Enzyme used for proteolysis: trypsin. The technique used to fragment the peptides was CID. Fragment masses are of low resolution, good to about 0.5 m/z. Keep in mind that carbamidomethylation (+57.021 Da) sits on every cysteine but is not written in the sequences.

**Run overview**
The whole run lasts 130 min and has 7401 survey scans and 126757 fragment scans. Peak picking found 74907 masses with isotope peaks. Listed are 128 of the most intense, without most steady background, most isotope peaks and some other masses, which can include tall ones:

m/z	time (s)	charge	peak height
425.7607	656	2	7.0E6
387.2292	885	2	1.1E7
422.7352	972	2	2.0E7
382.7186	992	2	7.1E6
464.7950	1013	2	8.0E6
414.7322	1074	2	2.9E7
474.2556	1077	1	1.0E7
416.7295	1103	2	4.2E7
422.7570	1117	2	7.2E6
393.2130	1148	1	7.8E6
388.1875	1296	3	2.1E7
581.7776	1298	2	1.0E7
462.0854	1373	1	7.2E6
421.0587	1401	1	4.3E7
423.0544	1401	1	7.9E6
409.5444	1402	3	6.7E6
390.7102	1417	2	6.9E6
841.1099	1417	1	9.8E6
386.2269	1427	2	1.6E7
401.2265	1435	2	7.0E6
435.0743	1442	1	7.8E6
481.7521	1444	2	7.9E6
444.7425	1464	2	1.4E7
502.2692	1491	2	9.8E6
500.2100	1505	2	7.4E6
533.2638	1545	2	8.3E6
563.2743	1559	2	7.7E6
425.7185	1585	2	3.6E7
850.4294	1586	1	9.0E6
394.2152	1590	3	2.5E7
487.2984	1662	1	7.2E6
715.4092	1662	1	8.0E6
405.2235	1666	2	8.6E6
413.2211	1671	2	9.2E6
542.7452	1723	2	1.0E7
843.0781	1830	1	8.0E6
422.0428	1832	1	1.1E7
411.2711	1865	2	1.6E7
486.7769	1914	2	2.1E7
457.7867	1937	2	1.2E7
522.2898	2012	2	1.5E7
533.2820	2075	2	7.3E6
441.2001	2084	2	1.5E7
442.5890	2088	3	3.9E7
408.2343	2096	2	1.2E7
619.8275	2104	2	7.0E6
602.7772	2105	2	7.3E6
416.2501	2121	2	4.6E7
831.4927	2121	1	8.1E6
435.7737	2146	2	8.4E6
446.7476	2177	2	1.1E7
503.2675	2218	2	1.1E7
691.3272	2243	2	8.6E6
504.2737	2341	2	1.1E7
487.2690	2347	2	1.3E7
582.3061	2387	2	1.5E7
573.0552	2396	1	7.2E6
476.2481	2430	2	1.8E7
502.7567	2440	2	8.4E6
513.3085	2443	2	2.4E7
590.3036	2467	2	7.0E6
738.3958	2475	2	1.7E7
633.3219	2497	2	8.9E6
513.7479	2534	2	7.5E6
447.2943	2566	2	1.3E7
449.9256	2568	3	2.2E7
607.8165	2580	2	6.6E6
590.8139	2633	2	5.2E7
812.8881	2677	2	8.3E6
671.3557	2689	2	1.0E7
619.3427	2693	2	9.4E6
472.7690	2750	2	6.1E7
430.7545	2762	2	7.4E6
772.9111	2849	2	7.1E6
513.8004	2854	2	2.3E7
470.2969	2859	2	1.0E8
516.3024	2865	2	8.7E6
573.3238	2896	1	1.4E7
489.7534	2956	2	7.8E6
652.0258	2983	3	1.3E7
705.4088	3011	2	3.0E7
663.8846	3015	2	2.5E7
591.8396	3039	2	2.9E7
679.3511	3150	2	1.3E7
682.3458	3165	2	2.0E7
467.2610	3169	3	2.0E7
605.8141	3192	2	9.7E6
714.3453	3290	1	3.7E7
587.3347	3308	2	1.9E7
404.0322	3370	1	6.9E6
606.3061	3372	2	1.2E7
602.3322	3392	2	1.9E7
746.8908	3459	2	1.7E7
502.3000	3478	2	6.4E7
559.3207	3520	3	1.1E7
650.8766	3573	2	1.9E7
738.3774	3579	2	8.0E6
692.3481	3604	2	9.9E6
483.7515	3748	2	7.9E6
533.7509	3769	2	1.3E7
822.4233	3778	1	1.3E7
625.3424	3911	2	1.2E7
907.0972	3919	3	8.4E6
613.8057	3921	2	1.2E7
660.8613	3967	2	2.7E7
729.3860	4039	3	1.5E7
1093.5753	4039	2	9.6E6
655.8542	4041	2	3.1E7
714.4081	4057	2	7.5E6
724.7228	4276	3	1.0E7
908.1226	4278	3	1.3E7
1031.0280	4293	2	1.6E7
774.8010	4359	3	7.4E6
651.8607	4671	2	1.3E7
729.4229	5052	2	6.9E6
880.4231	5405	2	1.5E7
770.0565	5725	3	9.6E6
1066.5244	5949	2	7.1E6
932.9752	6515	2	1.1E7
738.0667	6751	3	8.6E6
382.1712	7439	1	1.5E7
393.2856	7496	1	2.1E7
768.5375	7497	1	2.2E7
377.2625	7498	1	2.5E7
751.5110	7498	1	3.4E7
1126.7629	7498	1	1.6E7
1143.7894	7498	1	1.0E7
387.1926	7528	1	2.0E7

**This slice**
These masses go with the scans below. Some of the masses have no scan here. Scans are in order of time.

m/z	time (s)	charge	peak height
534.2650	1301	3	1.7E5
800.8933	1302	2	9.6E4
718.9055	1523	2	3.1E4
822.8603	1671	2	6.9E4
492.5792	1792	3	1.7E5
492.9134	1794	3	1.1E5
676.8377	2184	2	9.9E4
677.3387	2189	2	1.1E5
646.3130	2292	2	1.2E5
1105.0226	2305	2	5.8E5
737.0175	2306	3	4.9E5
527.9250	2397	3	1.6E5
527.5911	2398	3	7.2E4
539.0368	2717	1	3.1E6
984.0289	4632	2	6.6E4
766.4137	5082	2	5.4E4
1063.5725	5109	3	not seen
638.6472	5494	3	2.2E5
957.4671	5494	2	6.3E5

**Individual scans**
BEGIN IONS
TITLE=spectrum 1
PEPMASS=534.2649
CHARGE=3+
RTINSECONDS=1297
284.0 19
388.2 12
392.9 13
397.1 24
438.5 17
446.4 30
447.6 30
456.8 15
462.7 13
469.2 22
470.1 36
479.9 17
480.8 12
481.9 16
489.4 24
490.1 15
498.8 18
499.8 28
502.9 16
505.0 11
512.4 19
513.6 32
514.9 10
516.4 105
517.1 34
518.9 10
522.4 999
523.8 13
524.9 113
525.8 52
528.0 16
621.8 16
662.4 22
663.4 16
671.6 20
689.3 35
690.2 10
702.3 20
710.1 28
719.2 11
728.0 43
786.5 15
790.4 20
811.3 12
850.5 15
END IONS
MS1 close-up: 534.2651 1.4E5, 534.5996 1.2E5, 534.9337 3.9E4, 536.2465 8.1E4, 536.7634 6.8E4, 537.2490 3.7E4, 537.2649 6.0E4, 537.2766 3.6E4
Suggested sequence: HPAESTSTTNESVLK - secure, 99%
Peak assignments: 522.4 b(5), 728.0 b(14)^2, 689.3 y(6), 710.1 b(7), 662.4 b(13)-18^2, 790.4 y(7), 690.2 y(6)+i

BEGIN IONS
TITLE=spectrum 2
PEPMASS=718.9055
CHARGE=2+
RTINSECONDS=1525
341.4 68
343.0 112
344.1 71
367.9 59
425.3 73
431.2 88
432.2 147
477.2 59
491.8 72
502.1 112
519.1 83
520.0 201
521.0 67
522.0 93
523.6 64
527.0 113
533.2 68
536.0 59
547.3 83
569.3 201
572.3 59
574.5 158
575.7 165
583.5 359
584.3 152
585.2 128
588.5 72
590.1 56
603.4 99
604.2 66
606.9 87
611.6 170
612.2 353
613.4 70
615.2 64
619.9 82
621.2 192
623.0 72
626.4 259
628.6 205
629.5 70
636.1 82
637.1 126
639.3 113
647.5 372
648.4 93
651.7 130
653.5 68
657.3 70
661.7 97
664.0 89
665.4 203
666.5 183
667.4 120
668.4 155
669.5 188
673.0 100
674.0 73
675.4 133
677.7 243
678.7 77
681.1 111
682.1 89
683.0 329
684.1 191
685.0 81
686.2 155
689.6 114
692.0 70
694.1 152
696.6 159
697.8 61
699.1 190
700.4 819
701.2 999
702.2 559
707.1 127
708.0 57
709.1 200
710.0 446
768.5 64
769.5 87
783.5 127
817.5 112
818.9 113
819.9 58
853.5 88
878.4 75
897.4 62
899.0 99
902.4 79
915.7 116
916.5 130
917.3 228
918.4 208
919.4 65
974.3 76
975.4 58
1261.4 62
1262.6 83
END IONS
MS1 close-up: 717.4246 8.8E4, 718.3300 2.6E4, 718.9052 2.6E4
Suggested sequence: AAAGPGNEGKPLVVR with an M+1 precursor - secure, 99%
Peak assignments: 647.5 y(13)^2, 583.5 y(5), 612.2 y(12)^2, 683.0 y(14)^2, 668.4 b(8), 584.3 y(5)+i, 853.5 b(10), 425.3 b(6), 768.5 y(7), 897.4 y(8)

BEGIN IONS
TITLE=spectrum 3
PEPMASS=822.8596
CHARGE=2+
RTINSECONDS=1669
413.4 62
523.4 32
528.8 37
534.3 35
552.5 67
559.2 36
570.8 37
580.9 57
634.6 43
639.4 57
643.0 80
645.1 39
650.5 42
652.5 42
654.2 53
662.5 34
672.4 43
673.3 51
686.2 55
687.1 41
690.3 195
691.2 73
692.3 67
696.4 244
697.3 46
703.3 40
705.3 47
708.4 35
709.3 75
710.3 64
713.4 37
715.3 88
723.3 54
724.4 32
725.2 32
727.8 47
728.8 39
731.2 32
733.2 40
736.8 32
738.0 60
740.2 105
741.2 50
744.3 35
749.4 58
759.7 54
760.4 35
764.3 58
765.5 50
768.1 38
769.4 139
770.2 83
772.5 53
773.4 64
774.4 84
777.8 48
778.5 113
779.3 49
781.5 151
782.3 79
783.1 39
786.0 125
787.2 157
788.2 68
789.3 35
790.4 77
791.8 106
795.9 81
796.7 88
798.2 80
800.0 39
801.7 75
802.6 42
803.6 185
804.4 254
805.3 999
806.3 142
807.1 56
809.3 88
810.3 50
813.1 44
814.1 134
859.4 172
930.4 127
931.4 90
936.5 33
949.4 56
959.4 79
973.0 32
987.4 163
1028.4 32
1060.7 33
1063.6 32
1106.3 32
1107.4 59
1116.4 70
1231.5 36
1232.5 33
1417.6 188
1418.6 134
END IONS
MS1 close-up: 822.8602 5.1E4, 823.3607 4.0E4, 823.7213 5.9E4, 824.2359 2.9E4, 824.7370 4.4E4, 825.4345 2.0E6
Suggested sequence: VQGEDEGAYGSGGYQK - secure, 98%
Peak assignments: 696.4 y(7), 1417.6 y(14), 859.4 y(8), 987.4 y(10), 769.4 b(8)-17, 1418.6 y(14)+i, 814.1 p-18^2, 930.4 y(9), 715.3 b(7), 770.2 b(8)-17+i, 1116.4 y(11), 639.4 y(6), 949.4 b(9), 1231.5 y(12), 534.3 y(5)-18, 1232.5 y(12)+i

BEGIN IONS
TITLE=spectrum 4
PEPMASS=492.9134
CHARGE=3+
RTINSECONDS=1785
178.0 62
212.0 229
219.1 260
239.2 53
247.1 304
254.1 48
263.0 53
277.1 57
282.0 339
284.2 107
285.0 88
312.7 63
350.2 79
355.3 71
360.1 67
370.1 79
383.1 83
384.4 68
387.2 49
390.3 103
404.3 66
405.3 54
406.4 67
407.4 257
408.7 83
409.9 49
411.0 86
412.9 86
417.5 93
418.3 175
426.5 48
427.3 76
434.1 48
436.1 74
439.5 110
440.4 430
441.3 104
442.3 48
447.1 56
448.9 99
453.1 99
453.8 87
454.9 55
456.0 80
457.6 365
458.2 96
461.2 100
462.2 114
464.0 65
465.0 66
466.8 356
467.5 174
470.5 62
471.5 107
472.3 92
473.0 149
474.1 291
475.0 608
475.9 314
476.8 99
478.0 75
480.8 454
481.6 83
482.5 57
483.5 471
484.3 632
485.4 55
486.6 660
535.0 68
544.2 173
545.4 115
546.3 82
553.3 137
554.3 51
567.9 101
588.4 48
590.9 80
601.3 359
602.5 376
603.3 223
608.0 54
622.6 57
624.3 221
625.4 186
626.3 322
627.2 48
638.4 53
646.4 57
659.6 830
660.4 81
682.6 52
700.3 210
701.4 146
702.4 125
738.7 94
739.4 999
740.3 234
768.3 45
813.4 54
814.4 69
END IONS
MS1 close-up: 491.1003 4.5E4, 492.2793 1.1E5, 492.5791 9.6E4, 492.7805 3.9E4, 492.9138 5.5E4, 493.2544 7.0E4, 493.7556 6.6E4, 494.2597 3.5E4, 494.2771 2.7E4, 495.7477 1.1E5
Suggested sequence: GTLNDHTLAYQSR with an M+1 precursor - secure, 98%
Peak assignments: 739.4 b(7), 659.6 y(11)^2, 486.6 p-18^3, 740.3 b(7)+i, 624.3 y(5), 544.2 b(10)^2, 553.3 y(4), 462.2 b(9)^2, 390.3 y(3), 638.4 b(6), 554.3 y(4)+i

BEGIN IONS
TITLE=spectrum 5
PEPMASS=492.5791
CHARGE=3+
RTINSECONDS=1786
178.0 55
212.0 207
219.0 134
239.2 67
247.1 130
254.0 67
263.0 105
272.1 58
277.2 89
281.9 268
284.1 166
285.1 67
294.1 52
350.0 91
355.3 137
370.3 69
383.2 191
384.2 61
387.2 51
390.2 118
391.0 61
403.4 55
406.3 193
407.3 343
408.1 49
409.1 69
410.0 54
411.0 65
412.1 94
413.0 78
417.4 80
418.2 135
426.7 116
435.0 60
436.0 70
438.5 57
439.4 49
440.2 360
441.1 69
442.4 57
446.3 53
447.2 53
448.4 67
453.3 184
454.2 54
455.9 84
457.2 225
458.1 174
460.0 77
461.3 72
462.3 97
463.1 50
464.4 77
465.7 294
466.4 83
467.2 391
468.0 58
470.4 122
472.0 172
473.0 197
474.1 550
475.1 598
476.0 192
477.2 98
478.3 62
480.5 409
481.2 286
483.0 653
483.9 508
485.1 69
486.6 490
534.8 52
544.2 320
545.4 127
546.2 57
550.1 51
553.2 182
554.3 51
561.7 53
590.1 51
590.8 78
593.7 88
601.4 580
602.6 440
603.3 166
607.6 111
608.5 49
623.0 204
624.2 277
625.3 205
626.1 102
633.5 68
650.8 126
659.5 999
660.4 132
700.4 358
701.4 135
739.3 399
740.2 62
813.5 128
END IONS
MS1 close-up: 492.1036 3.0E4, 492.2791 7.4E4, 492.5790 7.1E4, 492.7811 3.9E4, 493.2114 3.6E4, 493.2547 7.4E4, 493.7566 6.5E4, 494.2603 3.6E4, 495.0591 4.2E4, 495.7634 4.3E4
Suggested sequence: GTLNDHTLAYQSR - uncertain, 55%; or none of these - uncertain, 45%
Peak assignments: 659.5 y(11)^2, 486.6 p-18^3, 602.6 y(10)^2, 739.3 b(7), 440.2 y(11)^3, 544.2 b(10)^2, 624.2 y(5), 553.2 y(4), 390.2 y(3), 426.7 b(8)^2, 462.3 b(9)^2, 740.2 b(7)+i, 272.1 b(3), 554.3 y(4)+i

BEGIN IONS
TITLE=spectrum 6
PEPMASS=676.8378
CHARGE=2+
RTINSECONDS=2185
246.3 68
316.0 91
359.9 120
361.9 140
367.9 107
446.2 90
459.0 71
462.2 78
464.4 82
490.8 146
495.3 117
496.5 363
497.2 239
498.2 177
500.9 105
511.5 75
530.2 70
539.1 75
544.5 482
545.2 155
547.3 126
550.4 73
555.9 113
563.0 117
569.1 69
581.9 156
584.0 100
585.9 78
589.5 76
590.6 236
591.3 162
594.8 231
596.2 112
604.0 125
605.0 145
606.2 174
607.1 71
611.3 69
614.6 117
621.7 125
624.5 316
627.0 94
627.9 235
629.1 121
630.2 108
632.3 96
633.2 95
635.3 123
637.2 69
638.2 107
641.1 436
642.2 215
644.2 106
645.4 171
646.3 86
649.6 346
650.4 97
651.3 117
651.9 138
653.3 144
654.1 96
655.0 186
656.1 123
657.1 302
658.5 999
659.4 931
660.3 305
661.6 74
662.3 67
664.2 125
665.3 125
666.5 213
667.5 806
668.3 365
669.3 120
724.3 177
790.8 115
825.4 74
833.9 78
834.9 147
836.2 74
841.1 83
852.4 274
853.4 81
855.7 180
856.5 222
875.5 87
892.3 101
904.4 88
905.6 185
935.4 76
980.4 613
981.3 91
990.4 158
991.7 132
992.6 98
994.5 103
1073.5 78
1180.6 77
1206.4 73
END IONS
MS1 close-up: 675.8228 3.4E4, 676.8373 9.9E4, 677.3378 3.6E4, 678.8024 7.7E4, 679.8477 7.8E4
Suggested sequence: ATSIQQDYAEVK - secure, 99%
Peak assignments: 667.5 p-18^2, 980.4 y(8), 852.4 y(7), 724.3 y(6), 591.3 y(5)-18 or y(10)^2, 490.8 y(8)^2, 547.3 y(9)^2, 981.3 y(8)+i, 446.2 y(4), 853.4 y(7)+i, 1180.6 y(10), 1206.4 b(11), 611.3 b(6)-18, 246.3 y(2)

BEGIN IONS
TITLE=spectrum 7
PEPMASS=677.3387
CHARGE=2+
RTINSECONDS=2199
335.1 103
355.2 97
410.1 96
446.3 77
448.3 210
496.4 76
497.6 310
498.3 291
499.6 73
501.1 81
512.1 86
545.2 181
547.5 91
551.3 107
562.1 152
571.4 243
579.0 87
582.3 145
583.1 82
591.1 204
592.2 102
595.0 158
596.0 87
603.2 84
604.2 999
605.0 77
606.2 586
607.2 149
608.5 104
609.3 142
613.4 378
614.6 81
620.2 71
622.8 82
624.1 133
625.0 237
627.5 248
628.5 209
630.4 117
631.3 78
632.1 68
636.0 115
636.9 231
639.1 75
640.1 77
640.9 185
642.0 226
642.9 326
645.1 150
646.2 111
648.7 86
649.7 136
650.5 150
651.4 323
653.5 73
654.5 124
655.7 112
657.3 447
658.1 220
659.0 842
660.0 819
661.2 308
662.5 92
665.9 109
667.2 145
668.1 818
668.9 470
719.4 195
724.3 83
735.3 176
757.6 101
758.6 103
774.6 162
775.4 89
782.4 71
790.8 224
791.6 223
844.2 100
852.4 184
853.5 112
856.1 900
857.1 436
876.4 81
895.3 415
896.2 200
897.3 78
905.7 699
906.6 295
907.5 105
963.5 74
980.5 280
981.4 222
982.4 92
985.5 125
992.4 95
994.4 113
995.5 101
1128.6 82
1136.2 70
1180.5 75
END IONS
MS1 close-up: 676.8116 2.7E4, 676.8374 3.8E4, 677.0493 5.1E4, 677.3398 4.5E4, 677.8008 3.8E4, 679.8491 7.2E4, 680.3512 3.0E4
Suggested sequence: ATSIQQDYAEVK with an M+1 precursor - probable, 85%; or none of these - outside chance, 15%
Peak assignments: 668.1 p-18^2, 980.5 y(8), 981.4 y(8)+i, 852.4 y(7), 609.3 y(5), 853.5 y(7)+i, 355.2 b(4)-18, 547.5 y(9)^2, 724.3 y(6), 501.1 b(5), 446.3 y(4), 1180.5 y(10), 963.5 y(8)-17

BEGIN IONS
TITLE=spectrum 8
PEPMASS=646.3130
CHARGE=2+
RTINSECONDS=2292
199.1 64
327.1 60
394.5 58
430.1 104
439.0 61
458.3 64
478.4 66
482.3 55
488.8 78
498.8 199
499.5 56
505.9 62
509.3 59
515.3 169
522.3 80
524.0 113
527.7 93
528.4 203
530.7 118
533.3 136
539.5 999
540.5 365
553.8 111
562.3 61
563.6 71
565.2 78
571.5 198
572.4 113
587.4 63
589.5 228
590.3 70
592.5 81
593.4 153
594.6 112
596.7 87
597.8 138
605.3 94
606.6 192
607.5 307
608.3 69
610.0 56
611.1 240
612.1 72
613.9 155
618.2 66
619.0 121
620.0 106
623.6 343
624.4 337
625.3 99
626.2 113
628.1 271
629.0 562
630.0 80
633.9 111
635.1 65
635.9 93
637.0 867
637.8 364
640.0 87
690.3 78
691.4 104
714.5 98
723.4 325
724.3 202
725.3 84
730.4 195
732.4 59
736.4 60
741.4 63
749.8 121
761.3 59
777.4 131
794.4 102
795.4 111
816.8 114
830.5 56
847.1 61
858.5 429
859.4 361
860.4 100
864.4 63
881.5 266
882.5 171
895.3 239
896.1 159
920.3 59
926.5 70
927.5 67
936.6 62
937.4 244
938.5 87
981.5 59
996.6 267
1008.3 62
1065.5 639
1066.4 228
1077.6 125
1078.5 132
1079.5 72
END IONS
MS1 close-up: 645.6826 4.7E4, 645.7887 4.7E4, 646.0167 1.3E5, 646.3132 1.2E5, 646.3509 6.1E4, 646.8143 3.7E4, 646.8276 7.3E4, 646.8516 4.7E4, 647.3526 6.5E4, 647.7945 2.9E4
Suggested sequence: LLGACEGDSLEK - secure, 99%
Peak assignments: 637.0 p-18^2, 1065.5 y(10), 937.4 y(8), 1066.4 y(10)+i, 515.3 b(5), 533.3 y(10)^2, 777.4 y(7), 938.5 y(8)+i, 458.3 y(4)-18, 199.1 a(2), 920.3 y(8)-17

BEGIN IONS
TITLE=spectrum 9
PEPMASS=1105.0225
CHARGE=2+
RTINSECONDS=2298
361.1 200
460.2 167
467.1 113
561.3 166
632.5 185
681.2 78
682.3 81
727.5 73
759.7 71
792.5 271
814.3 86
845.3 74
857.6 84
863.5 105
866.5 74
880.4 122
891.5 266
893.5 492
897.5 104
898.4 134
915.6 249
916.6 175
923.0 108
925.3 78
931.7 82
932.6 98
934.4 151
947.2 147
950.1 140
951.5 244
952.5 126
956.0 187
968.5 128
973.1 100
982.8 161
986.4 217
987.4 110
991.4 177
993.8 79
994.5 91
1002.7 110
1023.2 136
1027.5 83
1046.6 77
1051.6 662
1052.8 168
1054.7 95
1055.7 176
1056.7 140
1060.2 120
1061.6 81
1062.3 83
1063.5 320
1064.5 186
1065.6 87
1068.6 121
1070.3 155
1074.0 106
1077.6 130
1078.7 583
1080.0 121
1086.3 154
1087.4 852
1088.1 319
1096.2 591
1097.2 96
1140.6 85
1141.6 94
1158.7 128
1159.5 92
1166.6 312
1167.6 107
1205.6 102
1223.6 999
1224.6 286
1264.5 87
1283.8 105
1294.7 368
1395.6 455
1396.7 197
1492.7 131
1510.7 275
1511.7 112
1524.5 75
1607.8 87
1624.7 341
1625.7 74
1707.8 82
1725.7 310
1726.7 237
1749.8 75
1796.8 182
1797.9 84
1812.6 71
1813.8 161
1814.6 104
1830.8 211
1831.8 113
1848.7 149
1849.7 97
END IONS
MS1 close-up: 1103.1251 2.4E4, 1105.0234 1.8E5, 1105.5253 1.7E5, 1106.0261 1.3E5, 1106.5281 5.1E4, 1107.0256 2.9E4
Suggested sequence: QVANATNDTAGDGTTCATVLTK - secure, 98%
Peak assignments: 1223.6 y(12), 1051.6 y(10), 1096.2 p-18^2, 893.5 y(8), 1395.6 y(14), 1294.7 y(13), 1624.7 y(16), 1166.6 y(11), 1725.7 y(17), 1224.6 y(12)+i, 1510.7 y(15), 792.5 y(7), 915.6 b(9), 1726.7 y(17)+i, 986.4 b(10), 1830.8 b(19)-18, 361.1 y(3), 1396.7 y(14)+i, 956.0 y(19)^2, 632.5 y(6), 1796.8 y(18), 991.4 y(20)^2, 916.6 b(9)+i, 460.2 y(4), 561.3 y(5), 1848.7 b(19), 898.4 b(9)-17, 1492.7 y(15)-18, 1158.7 b(12), 968.5 b(10)-18, 467.1 b(5)-17, 1511.7 y(15)+i, 987.4 b(10)+i, 1167.6 y(11)+i, 863.5 y(17)^2, 897.5 b(9)-18, 1849.7 b(19)+i, 1159.5 b(12)+i, 994.5 y(9), 1607.8 y(16)-17, 814.3 b(8), 1140.6 b(12)-18, 1797.9 y(18)+i, 1707.8 y(17)-18, 682.3 b(7)-17, 681.2 b(7)-18, 1749.8 b(18), 1625.7 y(16)+i

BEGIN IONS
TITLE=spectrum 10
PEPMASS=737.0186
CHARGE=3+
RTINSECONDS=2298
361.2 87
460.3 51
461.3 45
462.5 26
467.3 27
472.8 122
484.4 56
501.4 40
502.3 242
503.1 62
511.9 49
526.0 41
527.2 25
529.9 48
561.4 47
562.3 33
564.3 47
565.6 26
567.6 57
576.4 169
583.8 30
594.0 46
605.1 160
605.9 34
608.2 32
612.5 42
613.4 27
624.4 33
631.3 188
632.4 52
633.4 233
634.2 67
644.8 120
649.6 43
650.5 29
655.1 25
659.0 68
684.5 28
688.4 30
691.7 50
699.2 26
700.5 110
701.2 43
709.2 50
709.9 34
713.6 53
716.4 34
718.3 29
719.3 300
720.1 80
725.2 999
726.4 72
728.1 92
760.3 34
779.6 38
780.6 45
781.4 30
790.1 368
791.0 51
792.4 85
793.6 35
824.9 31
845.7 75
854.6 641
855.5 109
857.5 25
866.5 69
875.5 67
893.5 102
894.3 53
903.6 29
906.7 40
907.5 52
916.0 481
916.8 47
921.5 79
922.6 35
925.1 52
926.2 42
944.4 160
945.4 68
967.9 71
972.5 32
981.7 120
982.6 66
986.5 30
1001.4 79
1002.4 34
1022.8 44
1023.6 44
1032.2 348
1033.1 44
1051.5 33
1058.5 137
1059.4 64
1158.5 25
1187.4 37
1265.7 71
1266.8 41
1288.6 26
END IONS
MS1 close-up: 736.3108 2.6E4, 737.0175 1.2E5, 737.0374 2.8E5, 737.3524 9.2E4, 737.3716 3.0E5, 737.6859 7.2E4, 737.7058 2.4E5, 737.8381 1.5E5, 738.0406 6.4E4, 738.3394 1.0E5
Same neutral mass as scan 9, in a different charge state and at about the same time. Recurring here: that scan's b(10), b(12), y(3), y(4), y(5), y(7), y(8) and y(10).
Suggested sequence: QVANATNDTAGDGTTCATVLTK - secure, 99%
Peak assignments: 854.6 y(17)-18^2, 916.0 b(19)-18^2, 1032.2 b(21)^2, 981.7 b(20)^2, 700.5 b(15)-18^2, 893.5 y(8), 361.2 y(3), 792.4 y(7), 894.3 y(8)+i, 460.3 y(4), 561.4 y(5), 793.6 y(7)+i, 1051.5 y(10), 986.5 b(10), 1158.5 b(12)

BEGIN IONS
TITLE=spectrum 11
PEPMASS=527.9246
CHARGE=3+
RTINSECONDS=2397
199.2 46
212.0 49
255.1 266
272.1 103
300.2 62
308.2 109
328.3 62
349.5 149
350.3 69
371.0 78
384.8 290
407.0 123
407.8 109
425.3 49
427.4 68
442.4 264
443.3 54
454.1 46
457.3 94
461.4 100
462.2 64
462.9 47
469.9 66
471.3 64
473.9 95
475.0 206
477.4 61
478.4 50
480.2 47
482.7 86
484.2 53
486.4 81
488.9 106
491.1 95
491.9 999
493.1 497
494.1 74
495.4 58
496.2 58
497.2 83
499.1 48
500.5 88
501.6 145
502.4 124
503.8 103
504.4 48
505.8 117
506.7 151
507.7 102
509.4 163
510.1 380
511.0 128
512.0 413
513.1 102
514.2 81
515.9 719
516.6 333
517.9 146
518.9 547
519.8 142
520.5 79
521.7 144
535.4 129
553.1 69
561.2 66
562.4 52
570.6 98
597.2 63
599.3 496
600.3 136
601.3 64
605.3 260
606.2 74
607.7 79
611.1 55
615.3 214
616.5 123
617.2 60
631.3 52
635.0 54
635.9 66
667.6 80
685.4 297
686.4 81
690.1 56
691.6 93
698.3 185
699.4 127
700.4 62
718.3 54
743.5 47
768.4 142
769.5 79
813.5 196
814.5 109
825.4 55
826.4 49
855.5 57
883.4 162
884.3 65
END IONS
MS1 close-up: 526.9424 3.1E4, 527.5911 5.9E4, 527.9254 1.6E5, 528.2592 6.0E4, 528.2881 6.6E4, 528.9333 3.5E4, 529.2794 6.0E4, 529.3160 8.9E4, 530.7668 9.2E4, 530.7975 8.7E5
Suggested sequence: HPGLEAYDVSYTTK with an M+1 precursor - secure, 99%
Peak assignments: 491.9 b(9)^2, 599.3 y(5), 384.8 b(7)^2, 442.4 b(8)^2, 605.3 b(6), 813.5 y(7), 698.3 y(6), 883.4 b(8), 521.7 p-18^3, 768.4 b(7), 600.3 y(5)+i, 535.4 b(10)^2, 814.5 y(7)+i, 488.9 y(8)^2, 769.5 b(7)+i, 606.2 b(6)+i, 884.3 b(8)+i

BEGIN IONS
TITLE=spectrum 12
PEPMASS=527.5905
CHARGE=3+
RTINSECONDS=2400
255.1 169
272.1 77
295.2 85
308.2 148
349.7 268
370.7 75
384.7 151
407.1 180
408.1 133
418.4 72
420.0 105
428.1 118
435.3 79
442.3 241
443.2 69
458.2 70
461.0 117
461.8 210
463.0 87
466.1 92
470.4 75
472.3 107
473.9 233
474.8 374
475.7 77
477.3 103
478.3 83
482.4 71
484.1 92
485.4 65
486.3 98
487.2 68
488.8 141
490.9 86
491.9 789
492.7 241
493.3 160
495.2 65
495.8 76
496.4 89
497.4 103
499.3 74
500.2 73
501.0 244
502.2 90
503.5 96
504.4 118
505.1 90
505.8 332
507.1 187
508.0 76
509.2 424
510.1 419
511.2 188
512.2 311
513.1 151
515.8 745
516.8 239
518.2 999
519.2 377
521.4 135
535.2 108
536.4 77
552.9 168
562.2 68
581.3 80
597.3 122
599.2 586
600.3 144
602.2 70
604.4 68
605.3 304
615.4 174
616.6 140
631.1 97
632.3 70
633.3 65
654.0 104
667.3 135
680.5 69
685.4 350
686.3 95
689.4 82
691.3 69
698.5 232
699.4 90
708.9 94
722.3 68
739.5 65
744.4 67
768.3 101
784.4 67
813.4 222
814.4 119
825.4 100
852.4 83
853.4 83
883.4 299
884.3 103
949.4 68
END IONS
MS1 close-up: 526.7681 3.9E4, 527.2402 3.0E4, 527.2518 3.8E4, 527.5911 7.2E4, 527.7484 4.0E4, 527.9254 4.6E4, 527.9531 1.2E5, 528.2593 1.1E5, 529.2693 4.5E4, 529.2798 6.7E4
Suggested sequence: HPGLEAYDVSYTTK - secure, 99%
Peak assignments: 491.9 b(9)^2, 599.2 y(5), 512.2 y(4), 605.3 b(6), 883.4 b(8), 442.3 b(8)^2, 698.5 y(6), 813.4 y(7), 407.1 y(7)^2, 384.7 b(7)^2, 600.3 y(5)+i, 488.8 y(8)^2, 667.3 b(12)^2, 814.4 y(7)+i, 535.2 b(10)^2, 884.3 b(8)+i, 768.3 b(7), 699.4 y(6)+i, 581.3 y(5)-18, 722.3 y(13)^2

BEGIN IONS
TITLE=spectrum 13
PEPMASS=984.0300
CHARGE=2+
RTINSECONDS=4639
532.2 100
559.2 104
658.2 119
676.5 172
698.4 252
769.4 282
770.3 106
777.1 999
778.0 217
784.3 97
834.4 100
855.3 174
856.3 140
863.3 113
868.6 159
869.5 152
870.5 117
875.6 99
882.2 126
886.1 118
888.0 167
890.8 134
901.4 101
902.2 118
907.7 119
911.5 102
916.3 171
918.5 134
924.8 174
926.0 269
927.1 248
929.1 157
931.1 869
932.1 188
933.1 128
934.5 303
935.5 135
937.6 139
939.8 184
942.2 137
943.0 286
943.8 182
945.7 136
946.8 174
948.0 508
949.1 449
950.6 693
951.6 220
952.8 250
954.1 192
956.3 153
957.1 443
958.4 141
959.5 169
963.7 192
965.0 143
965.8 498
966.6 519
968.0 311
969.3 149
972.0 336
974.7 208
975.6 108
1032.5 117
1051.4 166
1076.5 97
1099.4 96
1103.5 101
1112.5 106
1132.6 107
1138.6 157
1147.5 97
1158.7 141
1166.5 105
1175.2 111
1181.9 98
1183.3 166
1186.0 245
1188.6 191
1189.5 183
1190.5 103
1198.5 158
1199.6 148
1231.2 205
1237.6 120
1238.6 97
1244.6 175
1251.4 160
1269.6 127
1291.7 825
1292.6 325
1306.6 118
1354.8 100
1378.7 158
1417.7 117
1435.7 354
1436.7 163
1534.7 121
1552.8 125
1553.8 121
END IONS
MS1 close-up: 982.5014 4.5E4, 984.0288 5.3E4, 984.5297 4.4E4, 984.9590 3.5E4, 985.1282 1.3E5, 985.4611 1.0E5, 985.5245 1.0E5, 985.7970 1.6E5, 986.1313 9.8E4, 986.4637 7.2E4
Suggested sequence: FADVVGSPYYVAPEVLLK - probable, 90%
Peak assignments: 1291.7 y(11), 1435.7 y(13), 1292.6 y(11)+i, 769.4 y(7), 698.4 y(6), 676.5 b(7), 1436.7 y(13)+i, 868.6 y(8), 1378.7 y(12), 1198.5 b(11), 1199.6 b(11)+i, 1269.6 b(12), 1534.7 y(14), 658.2 b(7)-18, 770.3 y(7)+i, 532.2 b(5), 1099.4 b(10)

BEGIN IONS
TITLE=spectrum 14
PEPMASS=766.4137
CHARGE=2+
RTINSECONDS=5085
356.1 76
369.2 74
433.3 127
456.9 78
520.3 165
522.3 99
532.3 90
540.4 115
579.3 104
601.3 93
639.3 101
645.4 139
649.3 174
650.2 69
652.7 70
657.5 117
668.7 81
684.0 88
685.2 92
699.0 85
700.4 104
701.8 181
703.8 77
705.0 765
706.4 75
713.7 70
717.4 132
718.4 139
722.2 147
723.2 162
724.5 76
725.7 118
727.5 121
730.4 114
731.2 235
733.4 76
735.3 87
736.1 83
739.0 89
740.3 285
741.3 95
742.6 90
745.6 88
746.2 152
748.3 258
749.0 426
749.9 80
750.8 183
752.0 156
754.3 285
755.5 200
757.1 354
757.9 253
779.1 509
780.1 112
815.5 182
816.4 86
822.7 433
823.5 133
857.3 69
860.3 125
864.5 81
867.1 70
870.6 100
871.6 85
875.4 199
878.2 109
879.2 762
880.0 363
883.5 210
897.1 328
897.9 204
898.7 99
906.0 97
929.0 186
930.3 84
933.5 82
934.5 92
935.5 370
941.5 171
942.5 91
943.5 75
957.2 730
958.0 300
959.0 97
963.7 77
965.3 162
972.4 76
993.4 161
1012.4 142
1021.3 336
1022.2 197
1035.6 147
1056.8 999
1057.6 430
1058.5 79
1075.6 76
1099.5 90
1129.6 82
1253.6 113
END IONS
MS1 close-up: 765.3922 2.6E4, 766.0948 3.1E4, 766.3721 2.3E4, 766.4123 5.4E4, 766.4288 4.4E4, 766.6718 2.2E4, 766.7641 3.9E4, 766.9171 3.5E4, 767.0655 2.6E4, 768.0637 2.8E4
Suggested sequence: DLLDSLLIESTANK - probable, 90%
Peak assignments: 757.1 p-18^2, 883.5 b(8), 875.4 y(8), 649.3 y(6), 520.3 y(5), 1012.4 b(9), 433.3 y(4), 657.5 b(6), 1253.6 b(12)-18, 639.3 b(6)-18, 1099.5 b(10), 1075.6 y(10), 652.7 y(12)^2, 857.3 y(8)-18, 650.2 y(6)+i

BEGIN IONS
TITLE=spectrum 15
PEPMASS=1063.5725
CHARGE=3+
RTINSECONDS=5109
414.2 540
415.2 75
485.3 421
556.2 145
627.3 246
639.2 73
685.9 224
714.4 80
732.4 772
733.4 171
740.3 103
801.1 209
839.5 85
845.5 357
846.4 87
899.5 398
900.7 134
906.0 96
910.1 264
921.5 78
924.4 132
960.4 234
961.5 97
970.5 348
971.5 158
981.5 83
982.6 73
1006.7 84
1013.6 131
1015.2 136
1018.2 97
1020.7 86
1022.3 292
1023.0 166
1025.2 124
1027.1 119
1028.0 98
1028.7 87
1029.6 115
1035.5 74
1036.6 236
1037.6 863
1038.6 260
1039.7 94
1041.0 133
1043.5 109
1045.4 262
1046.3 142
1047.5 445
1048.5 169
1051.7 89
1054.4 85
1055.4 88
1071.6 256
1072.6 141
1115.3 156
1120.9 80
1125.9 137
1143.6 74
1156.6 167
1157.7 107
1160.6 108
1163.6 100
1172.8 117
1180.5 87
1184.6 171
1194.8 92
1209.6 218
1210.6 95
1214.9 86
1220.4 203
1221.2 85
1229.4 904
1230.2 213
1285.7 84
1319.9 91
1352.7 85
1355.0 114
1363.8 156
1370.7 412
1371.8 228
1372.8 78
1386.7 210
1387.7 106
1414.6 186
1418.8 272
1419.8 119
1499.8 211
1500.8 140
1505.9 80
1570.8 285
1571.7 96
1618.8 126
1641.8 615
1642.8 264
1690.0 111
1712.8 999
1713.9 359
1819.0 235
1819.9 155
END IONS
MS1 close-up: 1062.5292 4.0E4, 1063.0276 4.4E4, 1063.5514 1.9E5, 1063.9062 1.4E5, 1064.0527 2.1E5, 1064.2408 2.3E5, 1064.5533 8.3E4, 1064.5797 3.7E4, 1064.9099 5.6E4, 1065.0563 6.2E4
Suggested sequence: IVLAASGVDHNELVSIAEPLLSDIPTATGTGK - probable, 90%
Peak assignments: 1229.4 b(24)^2, 732.4 y(8), 1047.5 y(11), 1370.7 y(14), 845.5 y(9), 1570.8 y(16), 1418.8 b(14), 910.1 b(18)^2, 1071.6 b(21)^2, 1819.0 b(18), 960.4 y(10), 1371.8 y(14)+i, 685.9 y(14)^2, 1499.8 y(15), 801.1 b(16)-18^2, 1414.6 b(28)^2, 733.4 y(8)+i, 1048.5 y(11)+i, 1115.3 b(22)^2, 1363.8 b(27)^2, 1819.9 b(18)+i, 1500.8 y(15)+i, 1015.2 b(20)^2, 1618.8 b(16), 1419.8 b(14)+i, 1172.8 b(23)^2, 1690.0 b(17), 1160.6 y(12), 1163.6 b(23)-18^2, 961.5 y(10)+i, 1571.7 y(16)+i, 846.4 y(9)+i, 714.4 y(8)-18, 1505.9 b(15), 1143.6 y(12)-17

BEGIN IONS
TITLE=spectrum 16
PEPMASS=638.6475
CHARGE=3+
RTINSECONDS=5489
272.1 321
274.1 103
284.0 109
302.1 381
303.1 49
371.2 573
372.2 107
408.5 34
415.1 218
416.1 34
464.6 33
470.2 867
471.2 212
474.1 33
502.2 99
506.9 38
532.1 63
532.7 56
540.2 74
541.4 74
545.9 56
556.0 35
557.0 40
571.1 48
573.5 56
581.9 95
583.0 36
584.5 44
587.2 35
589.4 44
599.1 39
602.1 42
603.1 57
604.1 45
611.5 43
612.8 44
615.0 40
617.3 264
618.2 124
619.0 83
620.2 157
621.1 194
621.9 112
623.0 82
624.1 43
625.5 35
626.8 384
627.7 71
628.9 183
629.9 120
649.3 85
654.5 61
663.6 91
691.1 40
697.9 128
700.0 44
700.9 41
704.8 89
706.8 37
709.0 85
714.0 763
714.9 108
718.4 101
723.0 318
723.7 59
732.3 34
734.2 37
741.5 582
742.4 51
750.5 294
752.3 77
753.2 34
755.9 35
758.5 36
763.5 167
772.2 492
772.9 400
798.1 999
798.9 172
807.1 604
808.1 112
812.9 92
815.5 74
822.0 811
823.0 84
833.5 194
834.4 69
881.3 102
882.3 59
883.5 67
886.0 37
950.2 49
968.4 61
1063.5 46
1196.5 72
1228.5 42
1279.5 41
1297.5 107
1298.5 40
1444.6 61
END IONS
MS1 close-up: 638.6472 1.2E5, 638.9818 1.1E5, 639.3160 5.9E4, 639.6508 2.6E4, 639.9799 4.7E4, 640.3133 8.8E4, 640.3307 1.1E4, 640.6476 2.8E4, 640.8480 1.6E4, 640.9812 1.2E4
Suggested sequence: DWLSSYESLDTFVVPR - secure, 99%
Peak assignments: 798.1 y(14)-18^2, 470.2 y(4), 822.0 b(14)^2, 714.0 b(12)-18^2, 807.1 y(14)^2, 741.5 y(13)-18^2, 371.2 y(3), 772.2 b(13)^2, 302.1 b(2), 272.1 y(2), 723.0 b(12)^2, 750.5 y(13)^2, 617.3 y(5), 415.1 b(3), 471.2 y(4)+i, 833.5 y(7), 763.5 b(13)-18^2, 697.9 y(12)-18^2, 618.2 y(5)+i, 284.0 b(2)-18, 372.2 y(3)+i, 1297.5 b(11), 274.1 a(2), 881.3 b(7), 718.4 y(6), 502.2 b(4), 581.9 y(10)^2, 812.9 b(14)-18^2, 663.6 y(11)^2, 649.3 b(11)^2, 752.3 b(6), 815.5 y(7)-18, 1196.5 b(10), 834.4 y(7)+i, 1444.6 b(12), 968.4 b(8), 882.3 b(7)+i, 1279.5 b(11)-18, 1298.5 b(11)+i, 706.8 y(12)^2, 416.1 b(3)+i, 753.2 b(6)+i

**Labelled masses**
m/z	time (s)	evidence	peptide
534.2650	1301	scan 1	HPAESTSTTNESVLK
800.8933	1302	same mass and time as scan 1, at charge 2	HPAESTSTTNESVLK
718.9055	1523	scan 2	AAAGPGNEGKPLVVR with an M+1 precursor
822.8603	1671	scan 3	VQGEDEGAYGSGGYQK
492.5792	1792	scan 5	GTLNDHTLAYQSR (uncertain)
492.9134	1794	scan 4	GTLNDHTLAYQSR with an M+1 precursor
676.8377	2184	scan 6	ATSIQQDYAEVK
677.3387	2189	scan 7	ATSIQQDYAEVK with an M+1 precursor
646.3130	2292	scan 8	LLGACEGDSLEK
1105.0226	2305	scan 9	QVANATNDTAGDGTTCATVLTK
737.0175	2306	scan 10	QVANATNDTAGDGTTCATVLTK
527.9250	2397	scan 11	HPGLEAYDVSYTTK with an M+1 precursor
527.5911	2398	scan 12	HPGLEAYDVSYTTK
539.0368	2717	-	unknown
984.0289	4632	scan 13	FADVVGSPYYVAPEVLLK
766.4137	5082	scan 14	DLLDSLLIESTANK
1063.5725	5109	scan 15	IVLAASGVDHNELVSIAEPLLSDIPTATGTGK
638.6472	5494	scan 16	DWLSSYESLDTFVVPR
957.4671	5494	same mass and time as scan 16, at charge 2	DWLSSYESLDTFVVPR